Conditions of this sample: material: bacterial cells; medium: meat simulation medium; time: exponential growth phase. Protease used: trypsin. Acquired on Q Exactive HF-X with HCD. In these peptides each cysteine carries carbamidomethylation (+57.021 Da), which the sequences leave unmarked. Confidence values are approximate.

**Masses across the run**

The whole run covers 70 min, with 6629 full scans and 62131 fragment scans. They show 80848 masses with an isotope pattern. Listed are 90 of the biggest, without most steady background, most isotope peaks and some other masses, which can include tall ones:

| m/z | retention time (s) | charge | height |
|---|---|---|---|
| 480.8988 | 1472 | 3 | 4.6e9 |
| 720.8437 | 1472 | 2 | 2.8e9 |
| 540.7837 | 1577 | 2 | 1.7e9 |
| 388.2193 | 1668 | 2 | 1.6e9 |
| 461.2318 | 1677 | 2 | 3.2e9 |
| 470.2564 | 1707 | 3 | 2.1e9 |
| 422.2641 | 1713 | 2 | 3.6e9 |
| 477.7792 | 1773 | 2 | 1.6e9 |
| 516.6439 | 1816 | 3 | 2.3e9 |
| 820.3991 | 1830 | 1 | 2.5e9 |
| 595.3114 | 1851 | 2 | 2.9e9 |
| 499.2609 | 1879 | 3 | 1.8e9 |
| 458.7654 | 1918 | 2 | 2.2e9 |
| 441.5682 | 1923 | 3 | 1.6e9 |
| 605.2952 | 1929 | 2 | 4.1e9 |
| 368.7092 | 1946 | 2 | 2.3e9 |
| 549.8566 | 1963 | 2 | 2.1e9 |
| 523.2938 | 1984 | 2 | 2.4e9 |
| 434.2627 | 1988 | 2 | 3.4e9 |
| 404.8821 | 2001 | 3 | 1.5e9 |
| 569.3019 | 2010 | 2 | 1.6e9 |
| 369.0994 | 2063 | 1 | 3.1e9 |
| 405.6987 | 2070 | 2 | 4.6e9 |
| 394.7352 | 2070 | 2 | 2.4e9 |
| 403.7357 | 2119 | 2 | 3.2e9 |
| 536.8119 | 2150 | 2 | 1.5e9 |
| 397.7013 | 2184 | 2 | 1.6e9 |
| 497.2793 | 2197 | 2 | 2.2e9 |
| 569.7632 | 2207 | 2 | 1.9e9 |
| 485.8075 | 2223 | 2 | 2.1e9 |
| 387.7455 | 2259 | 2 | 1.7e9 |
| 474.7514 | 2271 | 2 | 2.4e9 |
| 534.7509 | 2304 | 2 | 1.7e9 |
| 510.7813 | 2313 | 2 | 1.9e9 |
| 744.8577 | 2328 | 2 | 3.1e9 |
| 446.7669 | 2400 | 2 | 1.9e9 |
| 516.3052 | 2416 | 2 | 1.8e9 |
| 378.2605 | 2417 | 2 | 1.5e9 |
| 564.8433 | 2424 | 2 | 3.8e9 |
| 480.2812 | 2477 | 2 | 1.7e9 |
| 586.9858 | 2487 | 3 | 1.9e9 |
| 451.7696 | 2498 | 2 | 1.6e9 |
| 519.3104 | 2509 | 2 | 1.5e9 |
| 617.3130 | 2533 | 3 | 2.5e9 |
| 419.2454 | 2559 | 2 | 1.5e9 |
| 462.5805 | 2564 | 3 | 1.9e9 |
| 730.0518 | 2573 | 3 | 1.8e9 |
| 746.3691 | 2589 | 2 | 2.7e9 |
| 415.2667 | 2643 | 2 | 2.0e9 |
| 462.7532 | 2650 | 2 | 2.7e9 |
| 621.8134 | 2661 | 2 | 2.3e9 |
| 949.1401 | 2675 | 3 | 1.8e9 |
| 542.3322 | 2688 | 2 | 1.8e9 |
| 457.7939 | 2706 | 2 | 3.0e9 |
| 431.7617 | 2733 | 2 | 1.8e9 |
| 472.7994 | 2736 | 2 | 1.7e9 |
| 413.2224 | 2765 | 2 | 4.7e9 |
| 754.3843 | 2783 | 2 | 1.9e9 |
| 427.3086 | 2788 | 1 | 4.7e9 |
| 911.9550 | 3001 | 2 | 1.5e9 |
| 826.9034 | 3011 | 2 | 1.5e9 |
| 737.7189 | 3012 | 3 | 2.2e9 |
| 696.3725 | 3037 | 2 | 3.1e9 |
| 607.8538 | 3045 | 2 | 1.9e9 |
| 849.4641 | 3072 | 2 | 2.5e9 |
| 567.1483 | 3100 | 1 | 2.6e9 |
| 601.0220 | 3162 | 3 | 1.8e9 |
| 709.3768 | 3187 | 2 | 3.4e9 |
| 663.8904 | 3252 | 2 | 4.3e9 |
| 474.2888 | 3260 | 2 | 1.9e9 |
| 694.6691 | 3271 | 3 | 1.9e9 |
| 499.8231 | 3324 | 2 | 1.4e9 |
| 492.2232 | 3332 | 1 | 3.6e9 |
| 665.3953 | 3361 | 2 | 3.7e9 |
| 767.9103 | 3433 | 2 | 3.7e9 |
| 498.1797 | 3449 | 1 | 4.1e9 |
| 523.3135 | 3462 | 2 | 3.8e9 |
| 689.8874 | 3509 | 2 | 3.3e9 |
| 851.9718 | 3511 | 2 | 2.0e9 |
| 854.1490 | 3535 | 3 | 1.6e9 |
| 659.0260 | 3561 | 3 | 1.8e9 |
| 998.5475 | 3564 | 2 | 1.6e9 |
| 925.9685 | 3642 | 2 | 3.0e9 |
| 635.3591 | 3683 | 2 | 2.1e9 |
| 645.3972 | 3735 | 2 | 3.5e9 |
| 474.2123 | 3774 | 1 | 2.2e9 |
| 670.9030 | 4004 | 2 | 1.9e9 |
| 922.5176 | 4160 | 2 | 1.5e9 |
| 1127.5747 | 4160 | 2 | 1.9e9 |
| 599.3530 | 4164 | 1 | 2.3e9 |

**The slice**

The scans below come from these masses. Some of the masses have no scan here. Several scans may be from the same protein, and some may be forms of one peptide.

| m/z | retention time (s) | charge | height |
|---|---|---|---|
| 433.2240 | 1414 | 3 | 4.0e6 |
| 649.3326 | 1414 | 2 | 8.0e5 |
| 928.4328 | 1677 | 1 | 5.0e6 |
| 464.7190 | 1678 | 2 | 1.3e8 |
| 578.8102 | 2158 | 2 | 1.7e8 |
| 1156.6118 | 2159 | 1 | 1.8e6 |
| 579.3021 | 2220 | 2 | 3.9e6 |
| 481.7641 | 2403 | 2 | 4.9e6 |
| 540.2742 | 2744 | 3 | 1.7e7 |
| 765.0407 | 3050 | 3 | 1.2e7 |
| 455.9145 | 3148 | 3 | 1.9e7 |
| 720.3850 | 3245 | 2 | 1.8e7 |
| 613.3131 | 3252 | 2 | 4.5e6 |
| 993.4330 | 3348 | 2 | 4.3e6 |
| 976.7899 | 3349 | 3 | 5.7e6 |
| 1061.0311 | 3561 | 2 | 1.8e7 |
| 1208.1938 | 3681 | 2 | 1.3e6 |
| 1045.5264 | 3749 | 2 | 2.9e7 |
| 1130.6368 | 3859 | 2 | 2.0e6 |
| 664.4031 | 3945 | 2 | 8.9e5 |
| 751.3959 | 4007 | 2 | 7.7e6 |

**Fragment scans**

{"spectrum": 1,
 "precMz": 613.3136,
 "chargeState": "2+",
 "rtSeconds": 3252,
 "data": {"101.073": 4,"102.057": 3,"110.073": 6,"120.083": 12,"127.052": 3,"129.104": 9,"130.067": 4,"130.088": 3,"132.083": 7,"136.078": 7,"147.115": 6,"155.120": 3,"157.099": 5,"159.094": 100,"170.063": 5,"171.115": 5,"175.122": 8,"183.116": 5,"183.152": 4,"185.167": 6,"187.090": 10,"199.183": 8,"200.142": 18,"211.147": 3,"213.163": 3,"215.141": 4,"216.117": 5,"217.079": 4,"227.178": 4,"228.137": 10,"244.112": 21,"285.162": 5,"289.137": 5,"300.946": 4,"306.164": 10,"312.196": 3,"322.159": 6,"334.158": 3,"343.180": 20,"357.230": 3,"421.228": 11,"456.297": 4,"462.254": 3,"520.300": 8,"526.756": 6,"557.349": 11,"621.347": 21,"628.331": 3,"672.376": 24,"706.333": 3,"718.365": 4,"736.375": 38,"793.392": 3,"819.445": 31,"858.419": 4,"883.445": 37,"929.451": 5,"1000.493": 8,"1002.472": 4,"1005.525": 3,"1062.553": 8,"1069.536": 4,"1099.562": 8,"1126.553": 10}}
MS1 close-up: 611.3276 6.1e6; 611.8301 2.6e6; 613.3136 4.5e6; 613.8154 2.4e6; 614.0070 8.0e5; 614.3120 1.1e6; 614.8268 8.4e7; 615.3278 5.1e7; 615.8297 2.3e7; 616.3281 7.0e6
Peptide: VGWFDTVVM(ox)R [high, 99%]
From: Adenylosuccinate synthetase (purA, A0AAW9K7M9)
Fragment annotation:
159.094 immonium W
736.375 y6
883.445 y7
819.445 y7-CH4SO
672.376 y6-CH4SO
244.112 GW internal
621.347 y5
343.180 b3
120.083 immonium F
421.228 y3
557.349 y5-CH4SO
1126.553 y9
306.164 WF-CO internal
129.104 a2
1062.553 y9-CH4SO
520.300 y4
175.122 y1
526.756 y8-NH3²⁺
322.159 y2
216.117 GW-CO internal
157.099 b2
1069.536 y8
456.297 y4-CH4SO
718.365 y6-H2O
1005.525 y8-CH4SO
357.230 y3-CH4SO
706.333 b6
334.158 WF internal
Apparently also in the isolation window: NLGIQTIVAATESGHTAR (3+, m/z 613.67): b2 228.137, b3 285.162, y8 858.419, y9 929.451, y10 1000.493, y11 1099.562

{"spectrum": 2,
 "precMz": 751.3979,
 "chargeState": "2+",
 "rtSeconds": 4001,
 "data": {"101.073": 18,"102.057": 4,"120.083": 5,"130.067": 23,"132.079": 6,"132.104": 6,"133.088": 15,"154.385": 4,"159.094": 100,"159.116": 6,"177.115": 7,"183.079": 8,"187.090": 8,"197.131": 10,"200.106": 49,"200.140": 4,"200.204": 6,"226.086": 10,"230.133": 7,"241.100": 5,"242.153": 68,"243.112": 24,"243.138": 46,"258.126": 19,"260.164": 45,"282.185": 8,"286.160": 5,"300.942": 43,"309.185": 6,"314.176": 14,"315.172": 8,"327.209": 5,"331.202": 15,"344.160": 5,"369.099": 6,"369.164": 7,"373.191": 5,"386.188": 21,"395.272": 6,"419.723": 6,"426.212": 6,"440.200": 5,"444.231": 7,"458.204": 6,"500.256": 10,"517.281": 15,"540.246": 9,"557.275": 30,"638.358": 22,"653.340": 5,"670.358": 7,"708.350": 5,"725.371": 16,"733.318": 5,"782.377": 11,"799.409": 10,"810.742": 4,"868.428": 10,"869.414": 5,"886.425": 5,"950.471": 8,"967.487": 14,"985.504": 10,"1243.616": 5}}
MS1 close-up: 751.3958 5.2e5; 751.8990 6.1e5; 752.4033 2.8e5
Peptide: NQTNVLESVWAQI [high, 99%]
From: Adenylosuccinate synthetase (purA, A0AAW9K7M9)
Fragment annotation:
159.094 immonium W
242.153 y2-H2O
200.106 AQ internal
243.138 y2-NH3
260.164 y2
557.275 b5
243.112 b2
386.188 WAQ internal
258.126 WA internal
101.073 immonium Q
331.202 y3
517.281 y4
967.487 b9-H2O
314.176 y3-NH3
782.377 b7-NH3
799.409 b7
500.256 y4-NH3
226.086 b2-NH3
868.428 b8-H2O
985.504 b9
540.246 b5-NH3
315.172 TNV internal
444.231 SVWA internal
670.358 b6
230.133 WA-CO internal
132.104 y1
458.204 b4
373.191 SVW internal
344.160 b3
327.209 NVL internal
886.425 b8
440.200 b4-H2O
653.340 b6-NH3
869.414 b8-NH3
286.160 VW internal
102.057 immonium E

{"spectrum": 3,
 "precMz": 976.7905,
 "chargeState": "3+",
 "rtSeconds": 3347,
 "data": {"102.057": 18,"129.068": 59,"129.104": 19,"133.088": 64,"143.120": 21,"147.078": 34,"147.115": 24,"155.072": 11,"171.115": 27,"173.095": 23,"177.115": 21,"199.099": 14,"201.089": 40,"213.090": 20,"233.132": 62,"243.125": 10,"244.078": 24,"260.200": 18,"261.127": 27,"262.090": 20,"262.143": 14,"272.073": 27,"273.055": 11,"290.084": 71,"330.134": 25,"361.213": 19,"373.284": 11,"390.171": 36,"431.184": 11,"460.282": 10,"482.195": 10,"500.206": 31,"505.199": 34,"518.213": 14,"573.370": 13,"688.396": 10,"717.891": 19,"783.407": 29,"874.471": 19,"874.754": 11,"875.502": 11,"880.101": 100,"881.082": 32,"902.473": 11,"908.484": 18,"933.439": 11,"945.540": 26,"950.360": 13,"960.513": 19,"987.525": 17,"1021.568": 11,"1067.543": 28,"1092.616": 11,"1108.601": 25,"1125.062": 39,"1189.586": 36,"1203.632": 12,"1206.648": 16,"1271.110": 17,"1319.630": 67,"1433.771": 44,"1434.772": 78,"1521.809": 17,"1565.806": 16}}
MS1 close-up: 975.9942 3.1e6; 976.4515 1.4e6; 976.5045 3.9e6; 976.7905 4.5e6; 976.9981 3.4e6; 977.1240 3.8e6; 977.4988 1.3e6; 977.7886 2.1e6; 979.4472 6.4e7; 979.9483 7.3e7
Peptide: ECPYEDCGLDILQMDKGSNEAEILK with an M+1 precursor [high, 99%]
From: Uncharacterized protein (RAK27_09590, A0AAW9JZK4)
Fragment annotation:
880.101 y23³⁺
290.084 b2
1319.630 y23²⁺
1125.062 y20²⁺
1189.586 y21²⁺
390.171 PYE internal
505.199 PYED internal
1067.543 y19²⁺
272.073 b2-H2O
330.134 EAE internal
147.115 y1
262.090 a2
960.513 y9
129.104 y1-H2O
102.057 a1
260.200 y2
987.525 y18²⁺
1271.110 y22²⁺
573.370 y5
1203.632 y11
902.473 y16²⁺
373.284 y3
933.439 y24³⁺

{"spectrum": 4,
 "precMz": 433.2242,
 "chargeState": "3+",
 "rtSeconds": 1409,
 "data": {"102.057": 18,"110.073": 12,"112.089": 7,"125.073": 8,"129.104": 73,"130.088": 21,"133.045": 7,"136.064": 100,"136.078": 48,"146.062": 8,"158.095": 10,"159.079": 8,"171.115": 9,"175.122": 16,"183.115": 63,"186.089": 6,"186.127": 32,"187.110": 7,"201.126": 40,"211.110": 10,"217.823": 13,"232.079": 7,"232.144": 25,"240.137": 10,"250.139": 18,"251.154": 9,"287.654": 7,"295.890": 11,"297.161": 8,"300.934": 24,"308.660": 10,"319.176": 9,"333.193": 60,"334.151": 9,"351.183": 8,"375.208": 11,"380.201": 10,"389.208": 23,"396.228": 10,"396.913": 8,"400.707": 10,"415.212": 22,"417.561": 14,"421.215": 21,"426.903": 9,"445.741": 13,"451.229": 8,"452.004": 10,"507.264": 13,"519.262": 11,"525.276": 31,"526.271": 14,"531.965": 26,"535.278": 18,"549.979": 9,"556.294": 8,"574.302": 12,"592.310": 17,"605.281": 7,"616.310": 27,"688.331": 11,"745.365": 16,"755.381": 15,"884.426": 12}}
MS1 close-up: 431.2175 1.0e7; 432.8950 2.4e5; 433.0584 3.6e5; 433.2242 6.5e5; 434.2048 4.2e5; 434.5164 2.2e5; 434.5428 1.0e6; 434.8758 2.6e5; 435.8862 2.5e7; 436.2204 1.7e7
Peptide: EVGKEYGTTTGR [high, 99%]
From: Adenylosuccinate synthetase (purA, A0AAW9K7M9)
Fragment annotation:
333.193 y3
136.078 immonium Y
201.126 a2
525.276 b5-H2O
232.144 y2
421.215 KEY internal
535.278 y10²⁺
102.057 a1
592.310 y6
745.365 b7-H2O
175.122 y1
755.381 y7
526.271 y10-H2O²⁺
884.426 y8
574.302 y6-H2O
396.228 b4-H2O
211.110 b2-H2O
158.095 y1-NH3
287.654 y6-H2O²⁺
112.089 immonium R-NH3

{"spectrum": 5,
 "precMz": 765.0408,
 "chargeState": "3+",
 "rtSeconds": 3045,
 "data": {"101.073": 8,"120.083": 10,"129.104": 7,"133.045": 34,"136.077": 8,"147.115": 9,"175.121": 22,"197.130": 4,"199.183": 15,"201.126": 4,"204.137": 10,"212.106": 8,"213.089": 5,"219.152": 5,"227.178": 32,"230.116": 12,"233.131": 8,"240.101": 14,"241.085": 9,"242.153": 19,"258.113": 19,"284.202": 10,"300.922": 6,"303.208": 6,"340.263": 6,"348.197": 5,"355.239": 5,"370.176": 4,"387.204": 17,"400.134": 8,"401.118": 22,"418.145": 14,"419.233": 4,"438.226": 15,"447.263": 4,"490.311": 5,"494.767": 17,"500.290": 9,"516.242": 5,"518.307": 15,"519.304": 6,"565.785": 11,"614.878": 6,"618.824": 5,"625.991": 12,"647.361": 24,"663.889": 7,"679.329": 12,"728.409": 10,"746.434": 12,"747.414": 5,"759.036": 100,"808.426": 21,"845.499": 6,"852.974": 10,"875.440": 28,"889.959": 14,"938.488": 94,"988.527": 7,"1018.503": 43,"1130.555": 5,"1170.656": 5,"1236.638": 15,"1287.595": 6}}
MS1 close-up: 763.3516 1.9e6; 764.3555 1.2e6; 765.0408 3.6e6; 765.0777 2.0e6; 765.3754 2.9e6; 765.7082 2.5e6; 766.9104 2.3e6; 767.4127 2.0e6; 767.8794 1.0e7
Peptide: QECPYCERPVEVVFIPDR [high, 99%]
From: Uncharacterized protein (RAK27_09590, A0AAW9JZK4)
Fragment annotation:
759.036 p-H2O³⁺
938.488 y15²⁺
1018.503 y16²⁺
133.045 immonium C(cam)
647.361 y5
175.121 y1
401.118 b3-NH3
808.426 y13²⁺
258.113 b2
387.204 y3
240.101 b2-H2O
889.959 y14²⁺
418.145 b3
230.116 a2
625.991 y15³⁺
746.434 y6
120.083 immonium F
728.409 y12²⁺
241.085 b2-NH3
500.290 y4
400.134 b3-H2O
101.073 a1
136.077 immonium Y
663.889 y11²⁺
845.499 y7
213.089 PD internal
197.130 PV internal
370.176 y3-NH3

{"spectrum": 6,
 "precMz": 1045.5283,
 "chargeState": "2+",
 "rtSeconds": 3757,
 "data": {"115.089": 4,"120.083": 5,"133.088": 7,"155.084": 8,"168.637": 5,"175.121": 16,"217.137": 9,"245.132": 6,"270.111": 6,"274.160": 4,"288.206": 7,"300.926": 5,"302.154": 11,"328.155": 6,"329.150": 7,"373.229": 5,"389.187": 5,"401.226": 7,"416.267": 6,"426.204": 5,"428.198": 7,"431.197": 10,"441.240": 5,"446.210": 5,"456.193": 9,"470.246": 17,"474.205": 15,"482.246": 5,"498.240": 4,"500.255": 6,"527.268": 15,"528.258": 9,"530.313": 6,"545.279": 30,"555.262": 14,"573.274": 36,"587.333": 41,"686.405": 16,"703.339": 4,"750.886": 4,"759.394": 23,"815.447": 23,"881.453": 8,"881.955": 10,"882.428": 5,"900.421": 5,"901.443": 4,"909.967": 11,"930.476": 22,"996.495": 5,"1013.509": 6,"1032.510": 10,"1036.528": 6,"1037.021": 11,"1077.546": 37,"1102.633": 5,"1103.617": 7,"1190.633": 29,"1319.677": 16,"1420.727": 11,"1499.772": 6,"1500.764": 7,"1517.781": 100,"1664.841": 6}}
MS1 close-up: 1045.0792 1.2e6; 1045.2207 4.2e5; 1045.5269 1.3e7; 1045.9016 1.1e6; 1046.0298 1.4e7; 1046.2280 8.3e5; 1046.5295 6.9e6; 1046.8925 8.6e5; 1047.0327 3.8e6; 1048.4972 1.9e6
Peptide: VGDGPFPTELFDEVGNQIR [high, 99%]
From: Adenylosuccinate synthetase (purA, A0AAW9K7M9)
Fragment annotation:
1517.781 y13
587.333 y5
1077.546 y9
573.274 b6
545.279 a6
1190.633 y10
759.394 y13²⁺
815.447 y7
930.476 y8
686.405 y6
175.121 y1
1319.677 y11
555.262 b6-H2O
1420.727 y12
1037.021 p-NH3²⁺
302.154 GPF internal
909.967 y16²⁺
881.955 y15²⁺ 13C
217.137 PF-CO internal
881.453 y15²⁺
155.084 GP internal
329.150 b4
288.206 y2
1500.764 y13-NH3
1499.772 y13-H2O
328.155 PTE internal
270.111 DGP internal
416.267 y3
245.132 PF internal
1036.528 p-H2O²⁺
1013.509 b10
530.313 y4
1664.841 y14
441.240 PTEL internal
120.083 immonium F
900.421 b9
426.204 b5
750.886 y13-NH3²⁺
703.339 PTELFD internal

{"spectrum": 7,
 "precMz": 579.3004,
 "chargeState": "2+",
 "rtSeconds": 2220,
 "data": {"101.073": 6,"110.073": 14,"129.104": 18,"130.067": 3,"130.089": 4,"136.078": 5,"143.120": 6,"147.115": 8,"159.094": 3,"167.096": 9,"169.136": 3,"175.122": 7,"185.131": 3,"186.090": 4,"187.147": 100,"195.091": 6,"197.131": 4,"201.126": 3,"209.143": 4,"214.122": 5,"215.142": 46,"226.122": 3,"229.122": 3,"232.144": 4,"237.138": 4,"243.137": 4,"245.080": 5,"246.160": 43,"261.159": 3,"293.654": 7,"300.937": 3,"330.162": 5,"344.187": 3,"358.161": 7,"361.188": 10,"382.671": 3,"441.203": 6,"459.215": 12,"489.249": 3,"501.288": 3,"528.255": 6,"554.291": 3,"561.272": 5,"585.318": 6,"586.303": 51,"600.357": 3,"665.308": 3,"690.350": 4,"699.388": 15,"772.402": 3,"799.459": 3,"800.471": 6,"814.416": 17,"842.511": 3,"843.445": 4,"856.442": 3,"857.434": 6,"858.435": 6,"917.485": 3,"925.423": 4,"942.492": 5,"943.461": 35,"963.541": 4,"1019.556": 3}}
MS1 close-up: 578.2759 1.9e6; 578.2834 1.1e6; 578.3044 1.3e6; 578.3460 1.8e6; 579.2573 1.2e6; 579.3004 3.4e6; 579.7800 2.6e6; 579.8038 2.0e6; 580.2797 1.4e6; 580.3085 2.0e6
Peptide: TLEDLPQN(deam)AR [high, 99%]
From: Adenylosuccinate synthetase (purA, A0AAW9K7M9)
Fragment annotation:
187.147 a2
586.303 y5
215.142 b2
246.160 y2
943.461 y8
814.416 y7
699.388 y6
459.215 b4
361.188 y3
175.122 y1
293.654 y5²⁺
101.073 immonium Q
441.203 b4-H2O
245.080 ED internal
243.137 LE internal
197.131 b2-H2O
226.122 PQ internal
344.187 b3
201.126 DL-CO internal
229.122 DL internal
489.249 y4
554.291 b5-H2O

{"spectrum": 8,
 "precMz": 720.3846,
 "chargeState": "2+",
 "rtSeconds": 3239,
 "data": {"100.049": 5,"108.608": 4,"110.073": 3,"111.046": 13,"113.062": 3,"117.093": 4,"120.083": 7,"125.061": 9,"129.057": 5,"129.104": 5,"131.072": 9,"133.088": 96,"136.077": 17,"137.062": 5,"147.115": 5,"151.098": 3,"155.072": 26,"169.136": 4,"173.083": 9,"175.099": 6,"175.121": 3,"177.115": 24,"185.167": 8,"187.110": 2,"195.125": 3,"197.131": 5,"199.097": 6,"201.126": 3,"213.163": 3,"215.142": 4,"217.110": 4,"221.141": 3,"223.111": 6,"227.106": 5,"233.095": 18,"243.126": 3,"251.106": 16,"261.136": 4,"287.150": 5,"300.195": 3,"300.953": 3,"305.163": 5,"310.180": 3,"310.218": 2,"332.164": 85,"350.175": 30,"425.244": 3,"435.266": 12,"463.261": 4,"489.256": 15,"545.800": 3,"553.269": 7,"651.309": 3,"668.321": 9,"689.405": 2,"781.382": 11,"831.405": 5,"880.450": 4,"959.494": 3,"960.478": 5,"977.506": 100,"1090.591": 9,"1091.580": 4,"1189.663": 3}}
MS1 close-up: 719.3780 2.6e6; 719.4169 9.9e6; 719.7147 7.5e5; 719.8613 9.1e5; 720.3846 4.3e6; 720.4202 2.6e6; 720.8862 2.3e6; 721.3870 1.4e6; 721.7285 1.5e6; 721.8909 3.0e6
Peptide: YSVIPVLDNEYK [high, 99%]
From: Cyclic-di-AMP-binding protein CbpB (cbpB, A0AAW9JP17)
Fragment annotation:
977.506 y8
332.164 b3-H2O
350.175 b3
233.095 b2-H2O
136.077 immonium Y
251.106 b2
489.256 y8²⁺
435.266 a4
781.382 y6
1090.591 y9
185.167 VI-CO internal
553.269 y4
223.111 a2
960.478 y8-NH3
129.104 y1-H2O
197.131 PV internal
147.115 y1
169.136 PV-CO internal
463.261 b4
880.450 y7
425.244 PVLD internal
1189.663 y10
300.195 SVI internal
310.180 y2
213.163 VI internal
959.494 y8-H2O
545.800 y9²⁺
310.218 VIP internal
187.110 SV internal

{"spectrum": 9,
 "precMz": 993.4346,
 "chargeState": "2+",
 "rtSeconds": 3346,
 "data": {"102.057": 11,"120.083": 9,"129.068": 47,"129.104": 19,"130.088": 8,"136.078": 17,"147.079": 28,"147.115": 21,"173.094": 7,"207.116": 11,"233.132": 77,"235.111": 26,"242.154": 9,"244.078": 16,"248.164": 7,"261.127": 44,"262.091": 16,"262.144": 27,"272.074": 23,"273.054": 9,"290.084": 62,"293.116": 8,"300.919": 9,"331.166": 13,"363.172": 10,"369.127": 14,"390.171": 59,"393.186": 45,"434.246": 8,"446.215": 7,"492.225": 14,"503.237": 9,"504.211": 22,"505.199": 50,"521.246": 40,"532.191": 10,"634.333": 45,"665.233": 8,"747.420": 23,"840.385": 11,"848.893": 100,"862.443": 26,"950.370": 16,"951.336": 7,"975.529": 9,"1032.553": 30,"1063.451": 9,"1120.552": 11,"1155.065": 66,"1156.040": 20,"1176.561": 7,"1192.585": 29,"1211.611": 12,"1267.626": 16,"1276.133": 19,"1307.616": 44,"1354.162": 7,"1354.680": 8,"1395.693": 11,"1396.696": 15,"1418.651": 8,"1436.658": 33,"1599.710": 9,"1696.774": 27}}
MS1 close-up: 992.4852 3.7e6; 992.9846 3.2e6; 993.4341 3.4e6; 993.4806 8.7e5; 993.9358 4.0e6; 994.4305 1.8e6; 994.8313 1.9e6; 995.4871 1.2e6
Peptide: ECPYEDCGLDILQMDK [high, 99%]
From: Uncharacterized protein (RAK27_09590, A0AAW9JZK4)
Fragment annotation:
848.893 y14²⁺
233.132 PY-CO internal
290.084 b2
390.171 PYE internal
505.199 PYED internal
393.186 y3
634.333 y5
261.127 PY internal
1307.616 y11
521.246 y4
1436.658 y12
1032.553 y9
1192.585 y10
262.144 y2
1696.774 y14
862.443 y7
272.074 b2-H2O
747.420 y6
147.115 y1
129.104 y1-H2O
136.078 immonium Y
262.091 a2
369.127 b3-H2O
840.385 y14-NH3²⁺
102.057 a1
532.191 b4-H2O
242.154 LQ internal
1599.710 y13
975.529 y8
503.237 y4-H2O
293.116 YE internal
130.088 y1-NH3
665.233 PYEDC internal
1418.651 y12-H2O

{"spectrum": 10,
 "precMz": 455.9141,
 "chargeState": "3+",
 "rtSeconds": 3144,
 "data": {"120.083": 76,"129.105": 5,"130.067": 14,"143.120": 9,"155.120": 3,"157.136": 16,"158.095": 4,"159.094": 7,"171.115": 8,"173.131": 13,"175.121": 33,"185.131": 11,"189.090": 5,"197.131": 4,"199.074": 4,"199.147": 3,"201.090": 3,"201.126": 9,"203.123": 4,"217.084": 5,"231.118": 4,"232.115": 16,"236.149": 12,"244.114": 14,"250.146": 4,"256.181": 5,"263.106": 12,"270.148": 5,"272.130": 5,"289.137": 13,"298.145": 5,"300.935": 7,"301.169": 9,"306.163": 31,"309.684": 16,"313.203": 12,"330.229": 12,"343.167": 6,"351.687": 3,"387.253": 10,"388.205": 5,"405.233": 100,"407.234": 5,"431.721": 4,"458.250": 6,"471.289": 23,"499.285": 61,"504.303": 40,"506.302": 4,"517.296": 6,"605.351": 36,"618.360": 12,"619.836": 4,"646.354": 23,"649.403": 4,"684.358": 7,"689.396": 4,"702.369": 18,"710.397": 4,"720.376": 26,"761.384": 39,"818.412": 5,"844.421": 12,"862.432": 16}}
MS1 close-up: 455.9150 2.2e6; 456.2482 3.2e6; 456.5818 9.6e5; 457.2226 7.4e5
Peptide: RVGWFDTVVMR [high, 99%]
From: Adenylosuccinate synthetase (purA, A0AAW9K7M9)
Fragment annotation:
405.233 y3
120.083 immonium F
499.285 b4
504.303 y4
761.384 b6
605.351 y5
175.121 y1
306.163 y2
720.376 y6
646.354 b5
471.289 a4
702.369 y6-H2O
862.432 b7
289.137 y2-NH3
173.131 TV-CO internal
313.203 b3
263.106 FD internal
844.421 b7-H2O
618.360 a5
201.126 TV internal
159.094 immonium W
388.205 y3-NH3
256.181 b2
189.090 DT-CO internal
217.084 DT internal
203.123 y3²⁺
199.074 DT-H2O internal
231.118 VM internal
250.146 b4²⁺
158.095 y1-NH3
431.721 b7²⁺
351.687 y6-H2O²⁺
199.147 VV internal

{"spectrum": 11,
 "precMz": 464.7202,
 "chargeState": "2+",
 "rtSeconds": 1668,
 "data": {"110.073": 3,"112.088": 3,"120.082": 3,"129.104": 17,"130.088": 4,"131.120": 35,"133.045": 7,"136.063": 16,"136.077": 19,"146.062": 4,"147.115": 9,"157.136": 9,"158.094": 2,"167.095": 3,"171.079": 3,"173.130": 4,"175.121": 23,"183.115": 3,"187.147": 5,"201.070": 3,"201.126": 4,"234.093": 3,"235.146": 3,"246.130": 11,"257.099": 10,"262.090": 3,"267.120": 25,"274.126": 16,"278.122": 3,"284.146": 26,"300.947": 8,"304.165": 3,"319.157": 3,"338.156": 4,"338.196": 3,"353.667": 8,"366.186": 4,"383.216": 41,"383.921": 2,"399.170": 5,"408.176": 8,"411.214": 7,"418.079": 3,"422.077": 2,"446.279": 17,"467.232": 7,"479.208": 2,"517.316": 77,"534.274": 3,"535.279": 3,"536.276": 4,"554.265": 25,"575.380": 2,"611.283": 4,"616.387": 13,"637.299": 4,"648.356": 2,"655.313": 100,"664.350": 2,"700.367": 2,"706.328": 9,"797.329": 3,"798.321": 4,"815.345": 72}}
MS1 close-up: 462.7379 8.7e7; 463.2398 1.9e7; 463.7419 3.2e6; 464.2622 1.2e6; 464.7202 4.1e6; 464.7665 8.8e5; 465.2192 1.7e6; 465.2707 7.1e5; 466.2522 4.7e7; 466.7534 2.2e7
Peptide: ICTSYER [high, 99%]
From: Adenylosuccinate synthetase (purA, A0AAW9K7M9)
Fragment annotation:
655.313 y5
815.345 y6
554.265 y4
175.121 y1
136.077 immonium Y
274.126 b2
246.130 a2
408.176 y6²⁺
133.045 immonium C(cam)
467.232 y3
399.170 y6-H2O²⁺
798.321 y6-NH3
637.299 y5-H2O
304.165 y2
797.329 y6-H2O
112.088 immonium R-NH3
262.090 CT internal
234.093 CT-CO internal
319.157 y5-H2O²⁺
158.094 y1-NH3

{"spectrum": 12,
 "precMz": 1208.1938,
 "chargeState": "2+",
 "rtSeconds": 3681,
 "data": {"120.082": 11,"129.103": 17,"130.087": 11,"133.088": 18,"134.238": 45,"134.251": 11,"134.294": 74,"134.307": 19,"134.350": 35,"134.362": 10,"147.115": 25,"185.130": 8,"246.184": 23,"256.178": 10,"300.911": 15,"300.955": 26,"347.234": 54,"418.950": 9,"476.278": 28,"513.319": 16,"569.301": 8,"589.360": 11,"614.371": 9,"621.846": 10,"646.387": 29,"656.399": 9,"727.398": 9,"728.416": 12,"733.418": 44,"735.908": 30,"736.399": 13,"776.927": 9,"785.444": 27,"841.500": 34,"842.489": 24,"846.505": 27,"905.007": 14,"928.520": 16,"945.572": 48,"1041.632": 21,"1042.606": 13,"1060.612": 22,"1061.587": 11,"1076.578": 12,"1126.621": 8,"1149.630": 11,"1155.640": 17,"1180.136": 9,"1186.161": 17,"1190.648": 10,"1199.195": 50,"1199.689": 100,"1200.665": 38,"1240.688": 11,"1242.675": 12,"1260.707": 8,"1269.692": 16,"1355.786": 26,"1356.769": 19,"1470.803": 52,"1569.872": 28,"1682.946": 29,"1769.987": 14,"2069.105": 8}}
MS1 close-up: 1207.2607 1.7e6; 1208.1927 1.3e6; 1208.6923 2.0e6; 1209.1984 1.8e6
Peptide: RVSGITNLSLNSIDVLSGLETVK [high, 99%]
From: Adenylosuccinate synthetase (purA, A0AAW9K7M9)
Fragment annotation:
1199.689 p-NH3²⁺
347.234 y3
1470.803 b14
1199.195 p-H2O²⁺
945.572 y9
733.418 y7
841.500 b8
735.908 b14²⁺
1682.946 b16
646.387 y6
1569.872 b15
476.278 y4
846.505 y8
785.444 b15²⁺
1355.786 b13
147.115 y1
246.184 y2
1060.612 y10
1041.632 b10
1356.769 y13-H2O
1155.640 b11
129.103 y1-H2O
513.319 b5
928.520 b9
905.007 b18-H2O²⁺
1769.987 b17
1042.606 y10-H2O
1242.675 b12
1076.578 b21-H2O²⁺
728.416 b7
589.360 y5
130.087 y1-NH3
621.846 b12²⁺
256.178 b2
727.398 b14-NH3²⁺
776.927 b15-NH3²⁺
614.371 b6
1260.707 y12
2069.105 b20
1126.621 b22-NH3²⁺

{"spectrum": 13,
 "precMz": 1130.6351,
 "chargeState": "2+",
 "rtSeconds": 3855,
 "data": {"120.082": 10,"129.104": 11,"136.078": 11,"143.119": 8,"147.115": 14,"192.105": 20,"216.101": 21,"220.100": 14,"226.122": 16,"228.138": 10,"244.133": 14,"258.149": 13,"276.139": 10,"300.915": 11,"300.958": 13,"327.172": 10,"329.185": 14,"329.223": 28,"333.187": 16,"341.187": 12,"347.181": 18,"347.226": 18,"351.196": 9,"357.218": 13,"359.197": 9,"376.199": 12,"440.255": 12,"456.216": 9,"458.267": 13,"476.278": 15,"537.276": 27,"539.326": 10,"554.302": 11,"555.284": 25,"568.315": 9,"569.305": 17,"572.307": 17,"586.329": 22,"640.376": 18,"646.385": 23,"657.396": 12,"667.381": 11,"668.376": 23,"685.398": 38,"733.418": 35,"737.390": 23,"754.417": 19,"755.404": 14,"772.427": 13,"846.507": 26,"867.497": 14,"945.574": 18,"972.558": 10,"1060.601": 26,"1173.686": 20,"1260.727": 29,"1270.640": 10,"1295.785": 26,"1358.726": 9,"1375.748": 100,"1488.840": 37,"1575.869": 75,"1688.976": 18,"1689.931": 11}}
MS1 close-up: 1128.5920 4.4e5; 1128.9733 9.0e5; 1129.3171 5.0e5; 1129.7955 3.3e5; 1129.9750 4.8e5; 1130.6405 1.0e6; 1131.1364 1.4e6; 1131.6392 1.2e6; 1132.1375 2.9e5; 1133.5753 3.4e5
Relative to scan 12, the neutral mass is about 155.12 Da lighter. The peaks in common include that scan's y1, y4, y6, y7, y8, y9, y10 and y12.
Peptide: VSGITNLSLN(deam)SIDVLSGLETVK [high, 98%]
From: Adenylosuccinate synthetase (purA, A0AAW9K7M9)
Fragment annotation:
1375.748 y13
1575.869 y15
685.398 b7
1488.840 y14
733.418 y7
1260.727 y12
329.223 y3-H2O
846.507 y8
1060.601 y10
555.284 b6-NH3
668.376 b7-NH3
646.385 y6
216.101 TN internal
1173.686 y11
754.417 b8-H2O
945.574 y9
572.307 b6
226.122 b3-H2O
476.278 y4
147.115 y1
867.497 b9-H2O
244.133 b3
755.404 b8-NH3
329.185 ITN internal
258.149 SGI internal
357.218 b4
458.267 b5
772.427 b8
440.255 b5-H2O
129.104 y1-H2O
667.381 b7-H2O
554.302 b6-H2O
228.138 NL internal
359.197 SGIT internal
1358.726 y13-NH3

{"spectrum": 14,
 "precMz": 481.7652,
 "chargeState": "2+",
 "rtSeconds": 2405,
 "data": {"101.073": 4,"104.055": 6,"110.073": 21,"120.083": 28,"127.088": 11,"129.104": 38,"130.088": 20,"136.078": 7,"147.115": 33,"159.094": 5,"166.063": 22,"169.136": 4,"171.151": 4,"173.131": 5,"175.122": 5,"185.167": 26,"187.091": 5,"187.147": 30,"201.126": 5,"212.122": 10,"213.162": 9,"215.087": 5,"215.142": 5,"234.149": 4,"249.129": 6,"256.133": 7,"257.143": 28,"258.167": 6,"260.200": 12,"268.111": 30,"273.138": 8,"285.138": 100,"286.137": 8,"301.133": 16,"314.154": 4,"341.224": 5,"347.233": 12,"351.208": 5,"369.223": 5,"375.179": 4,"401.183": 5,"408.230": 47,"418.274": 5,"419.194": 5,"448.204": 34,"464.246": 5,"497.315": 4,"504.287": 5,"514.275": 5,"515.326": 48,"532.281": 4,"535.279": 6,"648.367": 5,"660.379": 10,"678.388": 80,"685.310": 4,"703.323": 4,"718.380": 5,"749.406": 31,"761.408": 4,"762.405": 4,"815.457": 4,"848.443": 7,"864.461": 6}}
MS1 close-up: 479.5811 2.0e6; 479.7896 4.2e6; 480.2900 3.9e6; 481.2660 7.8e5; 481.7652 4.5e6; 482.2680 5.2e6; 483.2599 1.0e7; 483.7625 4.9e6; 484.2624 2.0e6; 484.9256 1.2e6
Peptide: FHYPASLK [high, 99%]
From: Adenylosuccinate synthetase (purA, A0AAW9K7M9)
Fragment annotation:
285.138 b2
678.388 y6
515.326 y5
408.230 y7²⁺
129.104 y1-H2O
448.204 b3
147.115 y1
257.143 a2
120.083 immonium F
110.073 immonium H
130.088 y1-NH3
301.133 HY internal
260.200 y2
347.233 y3
660.379 y6-H2O
273.138 HY-CO internal
256.133 PAS internal
136.078 immonium Y
258.167 y5²⁺
201.126 y4-NH3²⁺
418.274 y4
497.315 y5-H2O
703.323 b6
815.457 y7

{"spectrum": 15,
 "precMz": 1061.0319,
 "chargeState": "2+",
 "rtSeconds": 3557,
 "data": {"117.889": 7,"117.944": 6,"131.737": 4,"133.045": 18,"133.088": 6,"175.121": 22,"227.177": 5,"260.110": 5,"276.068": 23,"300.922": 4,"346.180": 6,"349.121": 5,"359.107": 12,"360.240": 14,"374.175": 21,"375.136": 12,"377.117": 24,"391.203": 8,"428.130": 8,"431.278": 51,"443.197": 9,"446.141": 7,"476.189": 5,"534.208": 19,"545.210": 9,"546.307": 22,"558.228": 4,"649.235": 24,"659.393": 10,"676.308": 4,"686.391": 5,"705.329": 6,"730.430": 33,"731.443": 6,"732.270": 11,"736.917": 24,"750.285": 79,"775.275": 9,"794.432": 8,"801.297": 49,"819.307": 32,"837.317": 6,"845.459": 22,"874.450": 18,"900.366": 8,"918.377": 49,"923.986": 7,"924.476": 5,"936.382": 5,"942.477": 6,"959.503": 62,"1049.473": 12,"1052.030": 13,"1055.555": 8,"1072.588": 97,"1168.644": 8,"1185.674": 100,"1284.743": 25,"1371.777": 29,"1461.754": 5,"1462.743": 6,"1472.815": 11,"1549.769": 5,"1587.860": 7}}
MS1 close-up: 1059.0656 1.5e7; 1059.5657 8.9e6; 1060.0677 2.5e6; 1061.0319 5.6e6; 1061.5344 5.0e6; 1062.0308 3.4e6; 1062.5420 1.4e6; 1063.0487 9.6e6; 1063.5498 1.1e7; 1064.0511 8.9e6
Peptide: (pyro)-QYVCDTSVILNDALDAGKR [high, 99%]
From: Adenylosuccinate synthetase (purA, A0AAW9K7M9)
Fragment annotation:
1185.674 y11
1072.588 y10
750.285 b6
959.503 y9
431.278 y4
918.377 b8-H2O
730.430 y7
819.307 b7-H2O
1371.777 y13
1284.743 y12
736.917 y14²⁺
377.117 CDT internal
649.235 b5
276.068 CD internal
175.121 y1
845.459 y8
546.307 y5
374.175 b3
534.208 b4
874.450 y16²⁺
133.045 immonium C(cam)
360.240 y3
1052.030 p-H2O²⁺
375.136 VCD internal
359.107 CDT-H2O internal
1049.473 b9
732.270 b6-H2O
1472.815 y14
659.393 y6
1055.555 y10-NH3
794.432 y15²⁺
1168.644 y11-NH3
1587.860 y15
923.986 y17²⁺
346.180 a3
837.317 b7
942.477 y9-NH3
476.189 VCDT internal
936.382 b8
260.110 VC internal
686.391 y13²⁺
227.177 IL internal

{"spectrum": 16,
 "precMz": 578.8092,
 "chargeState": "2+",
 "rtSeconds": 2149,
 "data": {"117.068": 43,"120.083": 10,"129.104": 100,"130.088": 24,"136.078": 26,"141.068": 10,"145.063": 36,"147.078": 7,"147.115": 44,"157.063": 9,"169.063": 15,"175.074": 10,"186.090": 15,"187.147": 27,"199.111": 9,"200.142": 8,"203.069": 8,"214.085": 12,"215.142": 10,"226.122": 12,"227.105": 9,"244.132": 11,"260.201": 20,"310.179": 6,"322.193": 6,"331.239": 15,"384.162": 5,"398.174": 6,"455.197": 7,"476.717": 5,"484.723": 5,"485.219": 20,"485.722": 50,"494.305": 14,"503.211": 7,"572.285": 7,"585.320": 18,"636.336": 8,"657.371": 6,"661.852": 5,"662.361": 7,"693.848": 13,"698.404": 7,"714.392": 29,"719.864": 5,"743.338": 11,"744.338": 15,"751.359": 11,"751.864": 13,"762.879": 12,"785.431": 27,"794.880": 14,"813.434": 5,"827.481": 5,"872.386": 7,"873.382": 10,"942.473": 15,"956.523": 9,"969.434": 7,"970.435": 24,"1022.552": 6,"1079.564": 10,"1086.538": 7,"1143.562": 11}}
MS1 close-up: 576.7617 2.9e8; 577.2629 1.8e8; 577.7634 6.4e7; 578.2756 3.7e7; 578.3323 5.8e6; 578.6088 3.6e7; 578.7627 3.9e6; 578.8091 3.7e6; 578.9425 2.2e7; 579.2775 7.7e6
Compared with scan 7, this peptide measures about 0.98 Da lighter. The peaks in common include that scan's b2. Shifted by that mass: scan 7's y5 to 585.320, y6 to 698.404, y7 to 813.434, y8 to 942.473.
Peptide: TLEDLPQNAR [fairly high, 90%]
From: Adenylosuccinate synthetase (purA, A0AAW9K7M9)
Fragment annotation:
187.147 a2
585.320 y5
942.473 y8
215.142 b2
698.404 y6
813.434 y7
Apparently also in the isolation window: GSSDDKGPGM(ox)AGYYALK (3+, m/z 578.28): b2 145.063, y1 147.115, y2 260.201, y3 331.239, y4 494.305, y5 657.371, y6 714.392, y7 785.431, y10 1086.538, y11 1143.562

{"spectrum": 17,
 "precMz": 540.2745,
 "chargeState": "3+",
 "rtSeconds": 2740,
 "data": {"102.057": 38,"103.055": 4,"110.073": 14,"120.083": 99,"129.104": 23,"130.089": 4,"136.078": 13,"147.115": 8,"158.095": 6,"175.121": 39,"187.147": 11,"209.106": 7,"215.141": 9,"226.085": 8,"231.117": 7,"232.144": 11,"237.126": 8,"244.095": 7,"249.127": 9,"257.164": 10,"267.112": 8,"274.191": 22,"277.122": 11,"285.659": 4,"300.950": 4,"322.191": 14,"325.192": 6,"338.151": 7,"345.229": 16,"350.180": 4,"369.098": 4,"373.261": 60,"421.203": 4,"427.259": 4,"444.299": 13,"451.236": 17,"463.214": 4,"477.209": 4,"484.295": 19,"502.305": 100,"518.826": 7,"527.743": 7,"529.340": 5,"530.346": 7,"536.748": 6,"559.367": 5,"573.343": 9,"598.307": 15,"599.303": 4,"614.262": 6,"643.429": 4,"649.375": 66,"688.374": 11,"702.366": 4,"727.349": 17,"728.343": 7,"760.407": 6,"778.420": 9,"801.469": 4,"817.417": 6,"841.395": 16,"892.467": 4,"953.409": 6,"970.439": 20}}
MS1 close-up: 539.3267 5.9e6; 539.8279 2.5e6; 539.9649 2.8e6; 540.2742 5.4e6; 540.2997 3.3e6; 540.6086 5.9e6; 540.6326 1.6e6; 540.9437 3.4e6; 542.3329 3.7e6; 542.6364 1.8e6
Peptide: IAHEFENEFEVVR [high, 99%]
From: Cyclic-di-AMP-binding protein CbpB (cbpB, A0AAW9JP17)
Fragment annotation:
502.305 y4
120.083 immonium F
649.375 y5
373.261 y3
175.121 y1
102.057 immonium E
274.191 y2
970.439 b8
484.295 y4-H2O
451.236 b4
727.349 b6
841.395 b7
598.307 b5
110.073 immonium H
322.191 b3
277.122 EF internal
257.164 y2-NH3
249.127 EF-CO internal
778.420 y6
267.112 HE internal
226.085 EN-H2O internal
244.095 EN internal
338.151 AHE internal
209.106 AH internal
325.192 y5²⁺
760.407 y6-H2O
158.095 y1-NH3
953.409 b8-NH3
421.203 b7²⁺
477.209 b8-NH3²⁺
892.467 y7

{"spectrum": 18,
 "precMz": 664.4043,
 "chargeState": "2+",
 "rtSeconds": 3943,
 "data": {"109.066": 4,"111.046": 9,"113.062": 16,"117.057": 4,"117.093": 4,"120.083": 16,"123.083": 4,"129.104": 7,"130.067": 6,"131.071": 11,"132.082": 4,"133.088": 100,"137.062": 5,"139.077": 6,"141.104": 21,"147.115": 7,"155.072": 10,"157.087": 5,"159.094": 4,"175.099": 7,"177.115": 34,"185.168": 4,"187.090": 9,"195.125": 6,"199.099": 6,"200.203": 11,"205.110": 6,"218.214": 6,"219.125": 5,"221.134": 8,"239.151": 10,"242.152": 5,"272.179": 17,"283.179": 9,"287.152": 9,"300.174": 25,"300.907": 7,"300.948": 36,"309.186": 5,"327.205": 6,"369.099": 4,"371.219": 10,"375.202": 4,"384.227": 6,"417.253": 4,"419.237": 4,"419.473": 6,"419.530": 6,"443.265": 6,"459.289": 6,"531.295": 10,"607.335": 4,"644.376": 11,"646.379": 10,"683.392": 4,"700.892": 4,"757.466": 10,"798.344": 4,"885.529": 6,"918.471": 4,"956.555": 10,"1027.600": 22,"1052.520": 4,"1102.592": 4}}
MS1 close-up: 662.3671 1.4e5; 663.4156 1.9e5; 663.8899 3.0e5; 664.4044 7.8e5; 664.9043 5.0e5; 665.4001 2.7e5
Peptide: no peptide assigned

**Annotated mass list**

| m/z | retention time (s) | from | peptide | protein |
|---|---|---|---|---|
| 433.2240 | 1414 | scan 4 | EVGKEYGTTTGR | purA |
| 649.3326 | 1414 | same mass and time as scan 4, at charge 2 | EVGKEYGTTTGR | purA |
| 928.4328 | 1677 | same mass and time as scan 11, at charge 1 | ICTSYER | purA |
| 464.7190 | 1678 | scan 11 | ICTSYER | purA |
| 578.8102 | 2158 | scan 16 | TLEDLPQNAR | purA |
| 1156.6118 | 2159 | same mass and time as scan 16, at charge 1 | TLEDLPQNAR | purA |
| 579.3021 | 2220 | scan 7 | TLEDLPQN(deam)AR | purA |
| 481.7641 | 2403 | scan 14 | FHYPASLK | purA |
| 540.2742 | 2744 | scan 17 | IAHEFENEFEVVR | cbpB |
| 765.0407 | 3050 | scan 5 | QECPYCERPVEVVFIPDR | Uncharacterized protein (A0AAW9JZK4) |
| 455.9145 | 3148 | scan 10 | RVGWFDTVVMR | purA |
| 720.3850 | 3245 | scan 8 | YSVIPVLDNEYK | cbpB |
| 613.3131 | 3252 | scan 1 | VGWFDTVVM(ox)R | purA |
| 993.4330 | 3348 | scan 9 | ECPYEDCGLDILQMDK | Uncharacterized protein (A0AAW9JZK4) |
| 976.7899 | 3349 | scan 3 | ECPYEDCGLDILQMDKGSNEAEILK with an M+1 precursor | Uncharacterized protein (A0AAW9JZK4) |
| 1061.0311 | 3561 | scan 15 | (pyro)-QYVCDTSVILNDALDAGKR | purA |
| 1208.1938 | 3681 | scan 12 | RVSGITNLSLNSIDVLSGLETVK | purA |
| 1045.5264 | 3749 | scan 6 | VGDGPFPTELFDEVGNQIR | purA |
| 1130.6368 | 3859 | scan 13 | VSGITNLSLN(deam)SIDVLSGLETVK | purA |
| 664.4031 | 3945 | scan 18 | not assigned | - |
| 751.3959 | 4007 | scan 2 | NQTNVLESVWAQI | purA |

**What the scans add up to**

- Scans 1, 2, 4, 6, 7, 10, 11, 12, 13, 14, 15 and 16: 11 peptides of Adenylosuccinate synthetase (purA, A0AAW9K7M9). These scans cover residues 198-216, 272-302, 305-315, 319-348, 354-361, 385-394 and 418-430 of its 430 residues.
- Scans 3, 5 and 9: 3 peptides of Uncharacterized protein (RAK27_09590, A0AAW9JZK4). These scans cover residues 10-27 and 36-60 of its 62 residues.
- Scans 8 and 17: 2 peptides of Cyclic-di-AMP-binding protein CbpB (cbpB, A0AAW9JP17). These scans cover residues 45-56 and 141-153 of its 166 residues.